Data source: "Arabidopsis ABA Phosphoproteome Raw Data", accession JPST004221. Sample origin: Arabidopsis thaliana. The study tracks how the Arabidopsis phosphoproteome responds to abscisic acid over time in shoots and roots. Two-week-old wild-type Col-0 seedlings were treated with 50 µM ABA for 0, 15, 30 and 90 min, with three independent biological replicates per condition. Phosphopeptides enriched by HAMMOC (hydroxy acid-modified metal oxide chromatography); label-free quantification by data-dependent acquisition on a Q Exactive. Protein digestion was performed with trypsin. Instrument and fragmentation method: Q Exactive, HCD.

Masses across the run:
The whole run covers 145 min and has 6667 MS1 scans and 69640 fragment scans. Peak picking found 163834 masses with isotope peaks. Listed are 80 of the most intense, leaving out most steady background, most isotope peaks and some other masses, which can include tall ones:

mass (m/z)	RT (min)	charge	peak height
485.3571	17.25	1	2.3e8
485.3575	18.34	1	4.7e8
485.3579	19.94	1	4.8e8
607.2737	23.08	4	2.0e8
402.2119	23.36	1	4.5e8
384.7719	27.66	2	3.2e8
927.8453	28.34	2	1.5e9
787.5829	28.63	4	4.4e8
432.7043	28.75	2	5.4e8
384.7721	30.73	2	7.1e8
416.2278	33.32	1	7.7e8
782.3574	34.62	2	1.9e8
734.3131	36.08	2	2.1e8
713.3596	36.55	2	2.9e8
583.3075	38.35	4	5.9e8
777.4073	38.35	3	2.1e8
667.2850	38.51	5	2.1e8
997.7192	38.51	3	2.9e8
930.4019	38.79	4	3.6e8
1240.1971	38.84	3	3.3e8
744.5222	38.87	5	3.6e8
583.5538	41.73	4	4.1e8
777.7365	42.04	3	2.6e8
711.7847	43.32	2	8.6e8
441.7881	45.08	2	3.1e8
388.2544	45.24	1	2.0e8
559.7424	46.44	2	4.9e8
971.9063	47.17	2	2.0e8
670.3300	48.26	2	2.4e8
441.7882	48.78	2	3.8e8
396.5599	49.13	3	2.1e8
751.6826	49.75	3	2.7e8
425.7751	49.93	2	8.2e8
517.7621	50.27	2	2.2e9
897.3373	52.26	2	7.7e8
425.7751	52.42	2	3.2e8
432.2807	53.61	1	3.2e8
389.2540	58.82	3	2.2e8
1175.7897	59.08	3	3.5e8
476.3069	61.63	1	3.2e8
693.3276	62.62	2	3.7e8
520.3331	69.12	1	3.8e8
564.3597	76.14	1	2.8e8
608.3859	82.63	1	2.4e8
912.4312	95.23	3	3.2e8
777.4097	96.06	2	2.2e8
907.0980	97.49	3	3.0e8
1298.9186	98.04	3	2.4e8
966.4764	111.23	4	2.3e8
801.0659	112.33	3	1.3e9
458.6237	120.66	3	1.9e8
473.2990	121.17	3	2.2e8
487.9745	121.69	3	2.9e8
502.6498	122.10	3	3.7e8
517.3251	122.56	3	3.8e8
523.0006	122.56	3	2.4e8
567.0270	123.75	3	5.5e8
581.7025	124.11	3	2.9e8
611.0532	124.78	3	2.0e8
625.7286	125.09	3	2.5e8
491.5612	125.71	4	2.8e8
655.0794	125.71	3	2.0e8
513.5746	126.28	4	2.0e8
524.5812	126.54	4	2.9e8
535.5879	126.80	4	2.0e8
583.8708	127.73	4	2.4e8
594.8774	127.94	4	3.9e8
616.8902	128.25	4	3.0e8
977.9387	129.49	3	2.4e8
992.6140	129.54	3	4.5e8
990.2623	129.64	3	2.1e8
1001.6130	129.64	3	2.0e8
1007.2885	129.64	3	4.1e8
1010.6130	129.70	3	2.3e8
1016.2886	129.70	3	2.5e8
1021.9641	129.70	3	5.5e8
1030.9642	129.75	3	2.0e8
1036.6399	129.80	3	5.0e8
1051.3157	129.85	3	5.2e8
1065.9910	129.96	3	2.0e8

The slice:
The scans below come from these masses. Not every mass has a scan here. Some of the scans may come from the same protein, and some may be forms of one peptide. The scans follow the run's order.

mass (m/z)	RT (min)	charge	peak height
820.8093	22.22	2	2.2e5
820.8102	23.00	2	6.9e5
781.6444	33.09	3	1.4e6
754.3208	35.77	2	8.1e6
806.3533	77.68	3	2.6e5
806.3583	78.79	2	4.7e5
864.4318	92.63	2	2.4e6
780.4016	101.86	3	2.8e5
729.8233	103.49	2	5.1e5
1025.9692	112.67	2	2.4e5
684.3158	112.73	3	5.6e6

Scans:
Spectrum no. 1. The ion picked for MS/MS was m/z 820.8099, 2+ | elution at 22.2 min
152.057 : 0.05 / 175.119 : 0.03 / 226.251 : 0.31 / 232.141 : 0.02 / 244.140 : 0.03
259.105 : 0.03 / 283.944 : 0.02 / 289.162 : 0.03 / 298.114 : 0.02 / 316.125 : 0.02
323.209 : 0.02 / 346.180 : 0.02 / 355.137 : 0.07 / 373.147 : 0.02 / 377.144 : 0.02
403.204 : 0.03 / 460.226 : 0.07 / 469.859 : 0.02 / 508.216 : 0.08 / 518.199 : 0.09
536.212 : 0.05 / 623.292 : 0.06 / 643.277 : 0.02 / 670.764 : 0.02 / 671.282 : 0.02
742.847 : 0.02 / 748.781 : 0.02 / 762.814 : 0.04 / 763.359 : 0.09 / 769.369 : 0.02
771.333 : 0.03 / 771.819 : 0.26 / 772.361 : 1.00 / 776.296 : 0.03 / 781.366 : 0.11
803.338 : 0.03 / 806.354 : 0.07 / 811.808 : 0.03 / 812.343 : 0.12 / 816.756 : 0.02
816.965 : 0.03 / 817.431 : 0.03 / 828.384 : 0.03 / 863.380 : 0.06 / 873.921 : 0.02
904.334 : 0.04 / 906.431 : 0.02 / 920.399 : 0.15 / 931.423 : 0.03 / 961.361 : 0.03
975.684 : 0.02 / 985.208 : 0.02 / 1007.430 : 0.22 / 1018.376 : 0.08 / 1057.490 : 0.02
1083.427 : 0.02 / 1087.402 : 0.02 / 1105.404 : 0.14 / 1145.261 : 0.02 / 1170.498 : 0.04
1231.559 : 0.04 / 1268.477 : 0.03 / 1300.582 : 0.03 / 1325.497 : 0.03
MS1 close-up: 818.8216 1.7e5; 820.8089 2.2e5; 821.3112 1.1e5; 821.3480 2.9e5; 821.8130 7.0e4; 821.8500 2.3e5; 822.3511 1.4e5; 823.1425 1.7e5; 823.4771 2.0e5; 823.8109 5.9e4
Assignment: SGGGGGYSGGGGS(ph)YGGGGGR (99%)
Protein: Glycine-rich RNA-binding protein 7 (RBG7, Q03250)
Assigned peaks: 771.819 parent-98^2, 1007.430 y13-98, 920.399 y12-98, 1105.404 y13, 518.199 b7-18, 1018.376 y12, 508.216 a7, 460.226 y6, 806.354 y10-98, 355.137 b6-18, 623.292 y7, 863.380 y11-98, 536.212 b7, 904.334 y10, 1170.498 y14-98, 961.361 y11, 811.808 parent-18^2, 175.119 y1, 1325.497 y15, 403.204 y5, 1268.477 y14, 776.296 b11-18, 259.105 b4, 289.162 y3, 748.781 y18^2, 671.282 y17-98^2, 1083.427 b14-98, 373.147 b6, 232.141 y2, 298.114 b5-18, 346.180 y4, 1087.402 y13-18, 316.125 b5

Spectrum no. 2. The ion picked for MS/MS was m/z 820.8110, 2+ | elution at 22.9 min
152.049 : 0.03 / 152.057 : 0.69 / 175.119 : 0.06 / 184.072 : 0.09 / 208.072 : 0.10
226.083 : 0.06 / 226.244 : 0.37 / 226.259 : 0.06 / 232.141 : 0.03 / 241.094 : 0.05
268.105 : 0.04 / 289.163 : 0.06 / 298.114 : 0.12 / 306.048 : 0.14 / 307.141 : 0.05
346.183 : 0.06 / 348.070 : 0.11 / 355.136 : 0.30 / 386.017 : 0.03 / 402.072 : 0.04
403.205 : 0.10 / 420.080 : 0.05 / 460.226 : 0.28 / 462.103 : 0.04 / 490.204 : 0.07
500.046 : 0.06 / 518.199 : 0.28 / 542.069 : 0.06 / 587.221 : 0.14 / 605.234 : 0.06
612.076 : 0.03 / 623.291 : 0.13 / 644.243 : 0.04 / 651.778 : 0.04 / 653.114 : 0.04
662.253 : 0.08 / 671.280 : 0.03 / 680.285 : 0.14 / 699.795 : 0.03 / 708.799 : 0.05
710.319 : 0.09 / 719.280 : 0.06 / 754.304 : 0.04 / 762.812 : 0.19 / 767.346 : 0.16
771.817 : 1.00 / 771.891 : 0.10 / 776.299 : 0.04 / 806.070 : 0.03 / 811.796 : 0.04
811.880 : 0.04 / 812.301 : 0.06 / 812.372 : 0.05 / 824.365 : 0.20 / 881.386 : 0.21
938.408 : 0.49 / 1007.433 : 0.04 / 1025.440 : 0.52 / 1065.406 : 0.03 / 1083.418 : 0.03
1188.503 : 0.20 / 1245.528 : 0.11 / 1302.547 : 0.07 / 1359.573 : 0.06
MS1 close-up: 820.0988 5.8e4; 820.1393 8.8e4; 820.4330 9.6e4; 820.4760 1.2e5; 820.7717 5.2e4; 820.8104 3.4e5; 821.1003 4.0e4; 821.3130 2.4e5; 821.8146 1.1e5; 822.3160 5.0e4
Same precursor as scan 1. A modification may sit on another residue here, which would move the fragments between the two sites. Shared peaks include that scan's y1, y2, y3, y4, y5, y6 and y7.
Assignment: S(ph)GGGGGYSGGGGSYGGGGGR (99%)
Protein: Glycine-rich RNA-binding protein 7 (RBG7, Q03250)
Assigned peaks: 771.817 parent-98^2, 1025.440 y13, 938.408 y12, 355.136 b6-98, 460.226 y6, 518.199 b7-98, 881.386 y11, 824.365 y10, 1188.503 y14, 767.346 y9, 680.285 y17^2, 623.291 y7, 298.114 b5-98, 1245.528 y15, 403.205 y5, 710.319 y8, 184.072 b3-98, 662.253 b9-98, 1302.547 y16, 812.301 parent-17^2, 346.183 y4, 1359.573 y17, 719.280 b10-98, 605.234 b8-98, 175.119 y1, 289.163 y3, 241.094 b4-98, 708.799 y18^2, 811.796 parent-18^2, 651.778 y16^2, 1007.433 y13-18, 776.299 b11-98, 671.280 y17-18^2, 1083.418 b14-98, 232.141 y2, 699.795 y18-18^2

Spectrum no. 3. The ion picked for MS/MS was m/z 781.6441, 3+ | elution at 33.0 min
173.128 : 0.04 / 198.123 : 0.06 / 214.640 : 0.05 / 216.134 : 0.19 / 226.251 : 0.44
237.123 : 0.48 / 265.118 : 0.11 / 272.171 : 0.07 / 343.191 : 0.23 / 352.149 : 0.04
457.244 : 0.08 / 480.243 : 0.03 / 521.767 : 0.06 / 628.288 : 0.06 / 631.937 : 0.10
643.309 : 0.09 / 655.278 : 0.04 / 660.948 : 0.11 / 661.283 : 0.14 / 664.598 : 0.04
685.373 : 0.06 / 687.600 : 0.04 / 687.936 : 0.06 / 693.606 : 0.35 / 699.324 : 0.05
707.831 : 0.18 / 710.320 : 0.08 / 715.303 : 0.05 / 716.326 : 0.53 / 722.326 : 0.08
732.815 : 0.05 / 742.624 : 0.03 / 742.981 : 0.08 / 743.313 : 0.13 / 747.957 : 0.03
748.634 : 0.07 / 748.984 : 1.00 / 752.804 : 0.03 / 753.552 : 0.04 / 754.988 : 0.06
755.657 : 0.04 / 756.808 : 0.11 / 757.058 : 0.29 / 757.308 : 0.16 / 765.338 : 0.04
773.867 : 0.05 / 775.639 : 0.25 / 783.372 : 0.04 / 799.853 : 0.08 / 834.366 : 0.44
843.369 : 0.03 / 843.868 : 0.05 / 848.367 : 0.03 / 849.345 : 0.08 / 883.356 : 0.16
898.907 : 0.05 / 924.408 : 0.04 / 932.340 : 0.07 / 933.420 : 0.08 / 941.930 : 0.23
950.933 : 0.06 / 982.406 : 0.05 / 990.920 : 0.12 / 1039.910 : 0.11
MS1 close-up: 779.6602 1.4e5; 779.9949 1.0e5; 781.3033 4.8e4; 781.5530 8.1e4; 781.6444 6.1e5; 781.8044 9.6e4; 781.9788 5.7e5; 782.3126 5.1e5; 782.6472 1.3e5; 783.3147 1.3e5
Assignment: TYSKS(ph)S(ph)DENEELDQERPR (99%)
Protein: Calmodulin binding protein PICBP (PICBP, A0A1P8BH59)
Assigned peaks: 748.984 parent-98^3, 237.123 a2, 693.606 y16^3, 775.639 parent-18^3, 343.191 y5^2, 216.134 int SK, 707.831 y11^2, 883.356 y14-98^2, 990.920 y16-98^2, 265.118 b2, 1039.910 y16^2, 643.309 y10^2, 457.244 y7^2, 799.853 y13-98^2, 272.171 y2, 932.340 y14^2, 685.373 y5, 198.123 int SK-18, 521.767 y8^2, 214.640 y3^2, 765.338 y12^2, 783.372 y6-17, 352.149 b3, 664.598 y15^3, 747.957 y17^3, 480.243 b4

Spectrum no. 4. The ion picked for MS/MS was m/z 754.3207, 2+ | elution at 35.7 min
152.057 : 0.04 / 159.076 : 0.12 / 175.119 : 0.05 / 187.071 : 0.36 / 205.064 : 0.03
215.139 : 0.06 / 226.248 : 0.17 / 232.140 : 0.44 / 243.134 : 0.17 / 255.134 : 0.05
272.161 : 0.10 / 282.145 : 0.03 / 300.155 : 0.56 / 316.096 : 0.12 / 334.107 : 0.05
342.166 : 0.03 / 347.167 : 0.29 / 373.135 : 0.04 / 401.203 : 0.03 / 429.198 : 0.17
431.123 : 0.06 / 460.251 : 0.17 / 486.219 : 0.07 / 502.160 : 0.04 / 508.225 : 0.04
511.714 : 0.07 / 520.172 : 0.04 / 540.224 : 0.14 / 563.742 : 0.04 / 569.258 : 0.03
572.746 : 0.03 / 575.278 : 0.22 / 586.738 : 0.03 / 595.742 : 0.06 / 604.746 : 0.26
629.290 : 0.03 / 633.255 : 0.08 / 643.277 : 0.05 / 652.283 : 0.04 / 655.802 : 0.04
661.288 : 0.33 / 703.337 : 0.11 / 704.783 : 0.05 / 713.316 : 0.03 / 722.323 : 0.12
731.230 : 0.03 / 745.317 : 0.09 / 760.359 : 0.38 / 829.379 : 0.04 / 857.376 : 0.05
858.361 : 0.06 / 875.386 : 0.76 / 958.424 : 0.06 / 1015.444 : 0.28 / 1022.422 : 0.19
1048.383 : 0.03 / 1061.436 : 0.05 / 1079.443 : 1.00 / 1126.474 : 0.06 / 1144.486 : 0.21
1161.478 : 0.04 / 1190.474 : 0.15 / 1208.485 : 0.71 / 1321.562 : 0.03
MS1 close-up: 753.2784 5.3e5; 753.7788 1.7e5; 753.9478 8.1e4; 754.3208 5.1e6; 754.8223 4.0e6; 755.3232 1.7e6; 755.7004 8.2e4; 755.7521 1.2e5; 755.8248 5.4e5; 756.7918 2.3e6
Assignment: DAIEGM(ox)N(deam)GQDLDGR (99%)
Protein: Glycine-rich RNA-binding protein 7 (RBG7, Q03250)
Assigned peaks: 1079.443 y10, 875.386 y8, 1208.485 y11, 300.155 b3, 232.140 y2, 760.359 y7, 187.071 b2, 661.288 y12^2, 347.167 y3, 1015.444 y10-64, 604.746 y11^2, 575.278 y5, 1144.486 y11-64, 1022.422 y9, 243.134 int IE, 429.198 b4, 460.251 y4, 1190.474 y11-18, 540.224 y10^2, 722.323 parent-64^2, 159.076 a2, 316.096 int EGM(ox)-18, 703.337 y6, 272.161 a3, 745.317 parent-18^2, 633.255 b6, 511.714 y9^2, 486.219 b5, 958.424 y9-64, 858.361 y8-17, 215.139 int IE-28, 595.742 y11-18^2, 857.376 y8-18, 1061.436 y10-18, 175.119 y1, 334.107 int EGM(ox), 652.283 y12-18^2, 1161.478 b11, 508.225 y10-64^2, 629.290 y12-64^2, 569.258 b6-64, 401.203 a4, 282.145 b3-18, 1048.383 b10, 205.064 int GM(ox), 1321.562 y12, 572.746 y11-64^2

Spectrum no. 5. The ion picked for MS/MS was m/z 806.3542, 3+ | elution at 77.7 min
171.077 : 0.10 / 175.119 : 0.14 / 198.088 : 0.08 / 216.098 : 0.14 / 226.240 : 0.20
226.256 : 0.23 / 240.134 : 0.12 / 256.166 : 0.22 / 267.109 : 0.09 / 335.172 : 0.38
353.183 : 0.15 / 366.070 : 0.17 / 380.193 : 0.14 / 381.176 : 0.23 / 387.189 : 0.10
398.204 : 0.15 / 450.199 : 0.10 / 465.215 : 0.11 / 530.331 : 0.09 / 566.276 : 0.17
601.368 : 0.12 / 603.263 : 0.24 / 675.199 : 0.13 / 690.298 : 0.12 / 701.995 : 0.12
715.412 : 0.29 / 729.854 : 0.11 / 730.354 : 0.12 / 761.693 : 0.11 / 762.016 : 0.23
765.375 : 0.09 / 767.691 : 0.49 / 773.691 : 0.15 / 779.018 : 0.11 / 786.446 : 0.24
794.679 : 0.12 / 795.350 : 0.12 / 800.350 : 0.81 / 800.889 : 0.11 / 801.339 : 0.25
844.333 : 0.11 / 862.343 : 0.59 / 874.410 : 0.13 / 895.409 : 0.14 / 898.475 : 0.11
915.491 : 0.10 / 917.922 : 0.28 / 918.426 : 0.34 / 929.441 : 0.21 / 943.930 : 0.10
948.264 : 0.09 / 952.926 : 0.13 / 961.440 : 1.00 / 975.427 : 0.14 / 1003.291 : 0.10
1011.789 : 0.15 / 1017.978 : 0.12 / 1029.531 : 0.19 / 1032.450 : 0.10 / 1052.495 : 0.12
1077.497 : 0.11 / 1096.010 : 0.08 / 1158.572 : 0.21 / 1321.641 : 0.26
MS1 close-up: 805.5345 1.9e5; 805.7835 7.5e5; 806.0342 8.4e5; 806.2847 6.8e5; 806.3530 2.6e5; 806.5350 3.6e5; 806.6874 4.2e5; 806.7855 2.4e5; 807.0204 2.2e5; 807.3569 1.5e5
Assignment: QSS(ph)ISSM(ox)AAHYENEANAEIIR (85%) or QS(ph)SISSM(ox)AAHYENEANAEIIR (15%)
Protein: Calmodulin binding protein PICBP (PICBP, A0A1P8BH59)
Assigned peaks (best match): 961.440 y17^2, 800.350 parent-18^3, 918.426 y16^2 iso1, 715.412 y6, 917.922 y16^2, 1321.641 y11, 786.446 y7, 1158.572 y10, 929.441 y17-64^2, 1029.531 y9, 366.070 b3-17, 773.691 parent-98^3, 398.204 b4-98, 216.098 b2, 175.119 y1, 952.926 y17-17^2, 874.410 y15^2, 730.354 y12^2 iso1, 601.368 y5, 1052.495 y19-98^2, 1017.978 y18^2, 800.889 y14^2, 729.854 y12^2, 898.475 y8-17, 915.491 y8, 765.375 y13^2, 530.331 y4, 1096.010 y20-98^2, 198.088 b2-18

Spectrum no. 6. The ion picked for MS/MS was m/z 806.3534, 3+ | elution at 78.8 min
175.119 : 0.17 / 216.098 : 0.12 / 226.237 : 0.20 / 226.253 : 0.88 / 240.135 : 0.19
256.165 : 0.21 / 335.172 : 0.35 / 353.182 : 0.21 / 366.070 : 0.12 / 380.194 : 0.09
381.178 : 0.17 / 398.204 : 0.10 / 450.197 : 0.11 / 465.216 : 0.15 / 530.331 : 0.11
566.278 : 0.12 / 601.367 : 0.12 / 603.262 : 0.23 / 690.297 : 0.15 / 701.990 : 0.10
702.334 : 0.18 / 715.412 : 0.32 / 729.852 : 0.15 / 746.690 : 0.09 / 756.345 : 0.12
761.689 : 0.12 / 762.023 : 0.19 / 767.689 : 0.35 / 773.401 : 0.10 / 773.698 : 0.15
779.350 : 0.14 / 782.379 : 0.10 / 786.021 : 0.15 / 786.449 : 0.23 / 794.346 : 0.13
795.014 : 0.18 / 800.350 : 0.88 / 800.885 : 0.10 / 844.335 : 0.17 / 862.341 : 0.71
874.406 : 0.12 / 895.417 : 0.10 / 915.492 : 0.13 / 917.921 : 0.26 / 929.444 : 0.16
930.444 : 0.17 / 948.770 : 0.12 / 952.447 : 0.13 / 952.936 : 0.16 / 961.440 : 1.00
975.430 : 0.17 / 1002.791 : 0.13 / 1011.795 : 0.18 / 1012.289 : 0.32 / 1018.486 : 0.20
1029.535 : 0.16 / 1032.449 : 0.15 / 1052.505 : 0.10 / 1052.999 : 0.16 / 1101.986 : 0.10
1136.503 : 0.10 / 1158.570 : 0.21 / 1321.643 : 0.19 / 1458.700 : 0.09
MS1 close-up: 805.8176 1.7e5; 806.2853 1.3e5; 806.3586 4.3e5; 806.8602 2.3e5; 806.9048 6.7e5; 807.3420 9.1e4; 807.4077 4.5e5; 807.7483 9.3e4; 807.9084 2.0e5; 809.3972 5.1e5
The same precursor as scan 5. Shared peaks include scan 5's y9, y10, y11, y12^2, y14^2, y15^2, y16^2 and y17^2.
Assignment: QSS(ph)ISSM(ox)AAHYENEANAEIIR (85%) or QS(ph)SISSM(ox)AAHYENEANAEIIR (10%)
Protein: Calmodulin binding protein PICBP (PICBP, A0A1P8BH59)
Assigned peaks (best match): 961.440 y17^2, 800.350 parent-18^3, 715.412 y6, 917.921 y16^2, 786.449 y7, 1158.570 y10, 1321.643 y11, 175.119 y1, 952.936 y17-17^2, 1052.999 y19-98^2 iso1, 929.444 y17-64^2, 1029.535 y9, 773.698 parent-98^3, 729.852 y12^2, 915.492 y8, 874.406 y15^2, 366.070 b3-17, 216.098 b2, 601.367 y5, 530.331 y4, 1052.505 y19-98^2, 398.204 b4-98, 800.885 y14^2, 1458.700 y12

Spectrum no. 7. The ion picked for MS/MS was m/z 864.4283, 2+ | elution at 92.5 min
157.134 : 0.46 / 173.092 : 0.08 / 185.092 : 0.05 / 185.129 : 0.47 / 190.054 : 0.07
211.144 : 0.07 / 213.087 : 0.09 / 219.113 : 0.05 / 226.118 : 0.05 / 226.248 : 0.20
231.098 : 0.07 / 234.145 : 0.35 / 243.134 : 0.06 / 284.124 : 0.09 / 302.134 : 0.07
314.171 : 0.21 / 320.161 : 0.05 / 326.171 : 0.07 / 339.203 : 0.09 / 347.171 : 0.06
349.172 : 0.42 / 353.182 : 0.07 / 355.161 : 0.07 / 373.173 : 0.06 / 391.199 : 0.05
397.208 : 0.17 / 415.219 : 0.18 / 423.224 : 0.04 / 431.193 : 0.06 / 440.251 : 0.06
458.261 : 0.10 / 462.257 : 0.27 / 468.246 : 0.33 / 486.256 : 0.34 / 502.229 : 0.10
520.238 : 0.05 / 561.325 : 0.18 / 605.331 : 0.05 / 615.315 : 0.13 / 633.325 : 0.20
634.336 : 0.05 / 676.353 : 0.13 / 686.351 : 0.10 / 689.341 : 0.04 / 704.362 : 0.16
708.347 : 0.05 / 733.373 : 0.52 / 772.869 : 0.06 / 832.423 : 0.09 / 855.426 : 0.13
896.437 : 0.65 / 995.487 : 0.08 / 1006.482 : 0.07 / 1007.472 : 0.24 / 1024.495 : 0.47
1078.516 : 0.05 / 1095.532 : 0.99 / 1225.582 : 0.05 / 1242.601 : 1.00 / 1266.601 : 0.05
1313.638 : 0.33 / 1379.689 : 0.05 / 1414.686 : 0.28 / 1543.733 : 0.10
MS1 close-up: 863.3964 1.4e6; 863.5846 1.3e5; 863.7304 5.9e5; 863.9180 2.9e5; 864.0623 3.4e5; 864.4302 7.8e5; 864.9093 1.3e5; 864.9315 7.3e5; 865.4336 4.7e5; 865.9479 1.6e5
Assignment: ALETAFAQYGDVIDSK (99%)
Protein: Glycine-rich RNA-binding protein 7 (RBG7, Q03250)
Assigned peaks: 1242.601 y11, 1095.532 y10, 896.437 y8, 733.373 y7, 185.129 b2, 1024.495 y9, 157.134 a2, 349.172 y3, 234.145 y2, 486.256 b5, 1313.638 y12, 468.246 b5-18, 1414.686 y13, 462.257 y4, 1007.472 y9-17, 314.171 b3, 633.325 b6, 415.219 b4, 561.325 y5, 397.208 b4-18, 704.362 b7, 615.315 b6-18, 855.426 parent-18^2, 676.353 y6, 458.261 a5, 1543.733 y14, 686.351 b7-18, 284.124 int ETA-18, 832.423 b8, 213.087 int ET-18, 995.487 b9, 173.092 int TA, 302.134 int ETA, 231.098 int ET, 1006.482 y9-18, 243.134 int LE, 347.171 int FAQ, 1266.601 b12, 219.113 int AF, 391.199 int TAFA, 1078.516 y10-17, 1225.582 y11-17, 605.331 a6, 1379.689 b13, 320.161 int TAF

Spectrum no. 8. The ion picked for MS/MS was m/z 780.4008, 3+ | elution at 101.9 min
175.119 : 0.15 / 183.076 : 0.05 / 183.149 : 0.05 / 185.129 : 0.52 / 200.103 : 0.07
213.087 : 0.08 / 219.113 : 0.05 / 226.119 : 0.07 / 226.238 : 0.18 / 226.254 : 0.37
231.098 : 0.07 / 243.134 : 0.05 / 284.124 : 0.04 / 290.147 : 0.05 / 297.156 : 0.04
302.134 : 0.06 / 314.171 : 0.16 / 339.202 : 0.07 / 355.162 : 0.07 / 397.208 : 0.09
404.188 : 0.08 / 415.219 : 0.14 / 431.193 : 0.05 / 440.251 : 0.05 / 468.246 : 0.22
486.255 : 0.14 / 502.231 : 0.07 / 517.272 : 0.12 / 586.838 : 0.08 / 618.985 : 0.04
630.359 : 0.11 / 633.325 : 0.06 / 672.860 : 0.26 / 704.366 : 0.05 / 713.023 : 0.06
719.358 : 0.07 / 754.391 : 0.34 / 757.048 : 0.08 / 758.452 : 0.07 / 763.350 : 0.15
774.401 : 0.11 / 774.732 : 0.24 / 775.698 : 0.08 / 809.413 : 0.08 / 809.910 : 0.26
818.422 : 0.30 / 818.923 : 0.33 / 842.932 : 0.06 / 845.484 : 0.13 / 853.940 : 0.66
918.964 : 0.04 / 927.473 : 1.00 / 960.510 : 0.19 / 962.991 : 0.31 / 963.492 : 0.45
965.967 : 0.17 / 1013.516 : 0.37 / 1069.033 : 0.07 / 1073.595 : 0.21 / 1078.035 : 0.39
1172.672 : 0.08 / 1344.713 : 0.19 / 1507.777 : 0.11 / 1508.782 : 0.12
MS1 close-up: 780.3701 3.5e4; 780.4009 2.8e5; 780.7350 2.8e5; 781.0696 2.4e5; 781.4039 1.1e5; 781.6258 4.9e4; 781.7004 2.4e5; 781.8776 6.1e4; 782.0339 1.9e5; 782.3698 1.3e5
Compared with scan 7, this peptide measures about 611.34 Da heavier. Recurring here: scan 7's b2, b3, b4, b5, b6 and b7. Shifted by that mass: scan 7's y2 to 845.484 (y7 here), y3 to 960.510 (y8 here), y4 to 1073.595 (y9 here), y5 to 1172.672 (y10 here), y7 to 1344.713 (y12 here).
Assignment: ALETAFAQYGDVIDSKIINDR (99%)
Protein: Glycine-rich RNA-binding protein 7 (RBG7, Q03250)
Assigned peaks: 927.473 y16^2, 853.940 y15^2, 185.129 b2, 963.492 y17^2 iso1, 1078.035 y19^2, 1013.516 y18^2, 754.391 y13^2, 818.923 y14^2 iso1, 962.991 y17^2, 818.422 y14^2, 809.910 y14-17^2, 672.860 y12^2, 774.732 parent-17^3, 468.246 b5-18, 1073.595 y9, 1344.713 y12, 960.510 y8, 314.171 b3, 175.119 y1, 486.255 b5, 415.219 b4, 845.484 y7, 517.272 y4, 1508.782 y13 iso1, 774.401 parent-18^3, 1507.777 y13, 630.359 y5, 397.208 b4-18, 213.087 int ET-18, 404.188 y3, 1172.672 y10, 586.838 y10^2, 809.413 y14-18^2, 231.098 int ET, 200.103 int AQ, 1069.033 y19-18^2, 758.452 y6, 302.134 int ETA, 633.325 b6, 243.134 int LE, 219.113 int AF, 290.147 y2, 704.366 b7, 284.124 int ETA-18, 918.964 y16-17^2

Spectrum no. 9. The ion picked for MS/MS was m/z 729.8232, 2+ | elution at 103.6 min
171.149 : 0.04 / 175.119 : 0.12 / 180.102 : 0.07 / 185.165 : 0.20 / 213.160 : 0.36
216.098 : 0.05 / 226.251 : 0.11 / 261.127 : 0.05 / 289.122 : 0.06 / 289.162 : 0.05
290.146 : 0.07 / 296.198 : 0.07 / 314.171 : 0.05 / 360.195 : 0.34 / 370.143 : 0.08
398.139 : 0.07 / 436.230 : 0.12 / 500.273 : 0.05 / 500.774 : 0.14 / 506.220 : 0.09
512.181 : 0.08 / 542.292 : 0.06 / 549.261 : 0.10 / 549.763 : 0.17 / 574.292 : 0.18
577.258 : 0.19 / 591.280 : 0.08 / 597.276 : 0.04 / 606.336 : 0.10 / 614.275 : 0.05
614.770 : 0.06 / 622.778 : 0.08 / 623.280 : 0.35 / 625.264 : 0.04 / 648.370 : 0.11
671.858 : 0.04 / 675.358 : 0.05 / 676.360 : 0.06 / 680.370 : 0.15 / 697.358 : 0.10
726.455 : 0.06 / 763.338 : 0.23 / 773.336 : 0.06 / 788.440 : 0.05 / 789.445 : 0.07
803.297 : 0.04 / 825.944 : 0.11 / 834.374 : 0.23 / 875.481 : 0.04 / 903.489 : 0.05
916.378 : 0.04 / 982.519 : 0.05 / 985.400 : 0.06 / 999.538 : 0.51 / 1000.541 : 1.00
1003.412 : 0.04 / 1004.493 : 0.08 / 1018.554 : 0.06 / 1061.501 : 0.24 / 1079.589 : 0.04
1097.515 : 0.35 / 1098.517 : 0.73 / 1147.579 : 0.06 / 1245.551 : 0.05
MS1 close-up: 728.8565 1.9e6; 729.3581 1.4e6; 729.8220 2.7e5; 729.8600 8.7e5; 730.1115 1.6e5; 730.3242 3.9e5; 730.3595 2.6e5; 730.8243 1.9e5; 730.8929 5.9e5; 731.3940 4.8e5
Assignment: C(triox)FVGGLAWATDDR (85%) or something unlisted (15%)
Protein: Glycine-rich RNA-binding protein 7 (RBG7, Q03250)
Assigned peaks: 1061.501 y10, 834.374 y7, 763.338 y6, 577.258 y5, 175.119 y1, 506.220 y4, 512.181 b5, 370.143 a3, 290.146 y2, 398.139 b3, 625.264 b6

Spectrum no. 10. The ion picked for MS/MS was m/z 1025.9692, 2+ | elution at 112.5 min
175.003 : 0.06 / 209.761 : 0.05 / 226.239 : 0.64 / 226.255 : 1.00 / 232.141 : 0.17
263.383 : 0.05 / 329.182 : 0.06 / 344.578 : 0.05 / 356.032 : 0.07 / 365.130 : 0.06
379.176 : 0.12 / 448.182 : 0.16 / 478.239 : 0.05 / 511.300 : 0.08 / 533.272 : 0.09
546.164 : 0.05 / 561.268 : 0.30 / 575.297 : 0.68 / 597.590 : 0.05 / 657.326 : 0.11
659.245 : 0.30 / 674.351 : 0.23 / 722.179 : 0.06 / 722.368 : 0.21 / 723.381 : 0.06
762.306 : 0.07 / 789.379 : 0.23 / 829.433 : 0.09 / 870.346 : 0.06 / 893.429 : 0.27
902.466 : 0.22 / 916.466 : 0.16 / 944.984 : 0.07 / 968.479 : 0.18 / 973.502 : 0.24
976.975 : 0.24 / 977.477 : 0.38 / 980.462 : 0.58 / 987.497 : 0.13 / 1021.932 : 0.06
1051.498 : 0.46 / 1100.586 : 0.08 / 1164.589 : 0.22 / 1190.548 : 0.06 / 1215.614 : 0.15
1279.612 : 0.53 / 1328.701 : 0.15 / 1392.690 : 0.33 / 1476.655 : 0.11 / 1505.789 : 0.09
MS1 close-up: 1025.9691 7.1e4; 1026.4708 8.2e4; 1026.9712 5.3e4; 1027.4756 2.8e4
Assignment: S(ph)YTNLLDLASGNFPVM(ox)GR (85%) or SYT(ph)NLLDLASGNFPVM(ox)GR (15%)
Protein: Probable alpha,alpha-trehalose-phosphate synthase [UDP-forming] 7 (TPS7, Q9LMI0)
Assigned peaks (best match): 575.297 y5, 980.462 y9, 1279.612 y12, 1051.498 y10, 977.477 parent-98^2 iso1, 1392.690 y13, 561.268 b5-98, 659.245 b5, 893.429 y8, 976.975 parent-98^2, 973.502 b9-98, 789.379 b7-98, 674.351 b6-98, 902.466 b8-98, 1164.589 y11, 722.368 y6, 232.141 y2, 916.466 y9-64, 448.182 b4-98, 1215.614 y12-64, 1328.701 y13-64, 987.497 y10-64, 379.176 y3, 1476.655 b13, 1505.789 y14, 829.433 y8-64, 511.300 y5-64, 1100.586 y11-64, 329.182 int TNL, 546.164 b4, 478.239 y4

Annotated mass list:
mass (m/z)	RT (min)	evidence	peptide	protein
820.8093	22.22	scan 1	SGGGGGYSGGGGS(ph)YGGGGGR	RBG7
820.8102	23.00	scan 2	S(ph)GGGGGYSGGGGSYGGGGGR	RBG7
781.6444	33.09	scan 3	TYSKS(ph)S(ph)DENEELDQERPR	PICBP
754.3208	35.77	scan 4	DAIEGM(ox)N(deam)GQDLDGR	RBG7
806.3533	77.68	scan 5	QSS(ph)ISSM(ox)AAHYENEANAEIIR (site uncertain)	PICBP
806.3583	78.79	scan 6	QSS(ph)ISSM(ox)AAHYENEANAEIIR (site uncertain)	PICBP
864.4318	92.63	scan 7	ALETAFAQYGDVIDSK	RBG7
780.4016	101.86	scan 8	ALETAFAQYGDVIDSKIINDR	RBG7
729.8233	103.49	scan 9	C(triox)FVGGLAWATDDR	RBG7
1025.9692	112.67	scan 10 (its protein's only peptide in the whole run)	S(ph)YTNLLDLASGNFPVM(ox)GR (site uncertain)	TPS7 (rests on one peptide)
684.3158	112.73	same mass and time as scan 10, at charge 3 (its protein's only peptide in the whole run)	S(ph)YTNLLDLASGNFPVM(ox)GR (site uncertain)	TPS7 (rests on one peptide)

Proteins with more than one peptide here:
- Scans 1, 2, 4, 7, 8 and 9: 5 peptides of Glycine-rich RNA-binding protein 7 (RBG7, Q03250). These scans cover residues 10-43, 64-77 and 105-124 of its 176 residues.
- Scans 3, 5 and 6: 2 peptides of Calmodulin binding protein PICBP (PICBP, A0A1P8BH59). These scans cover residues 80-97 and 1252-1272 of its 1488 residues.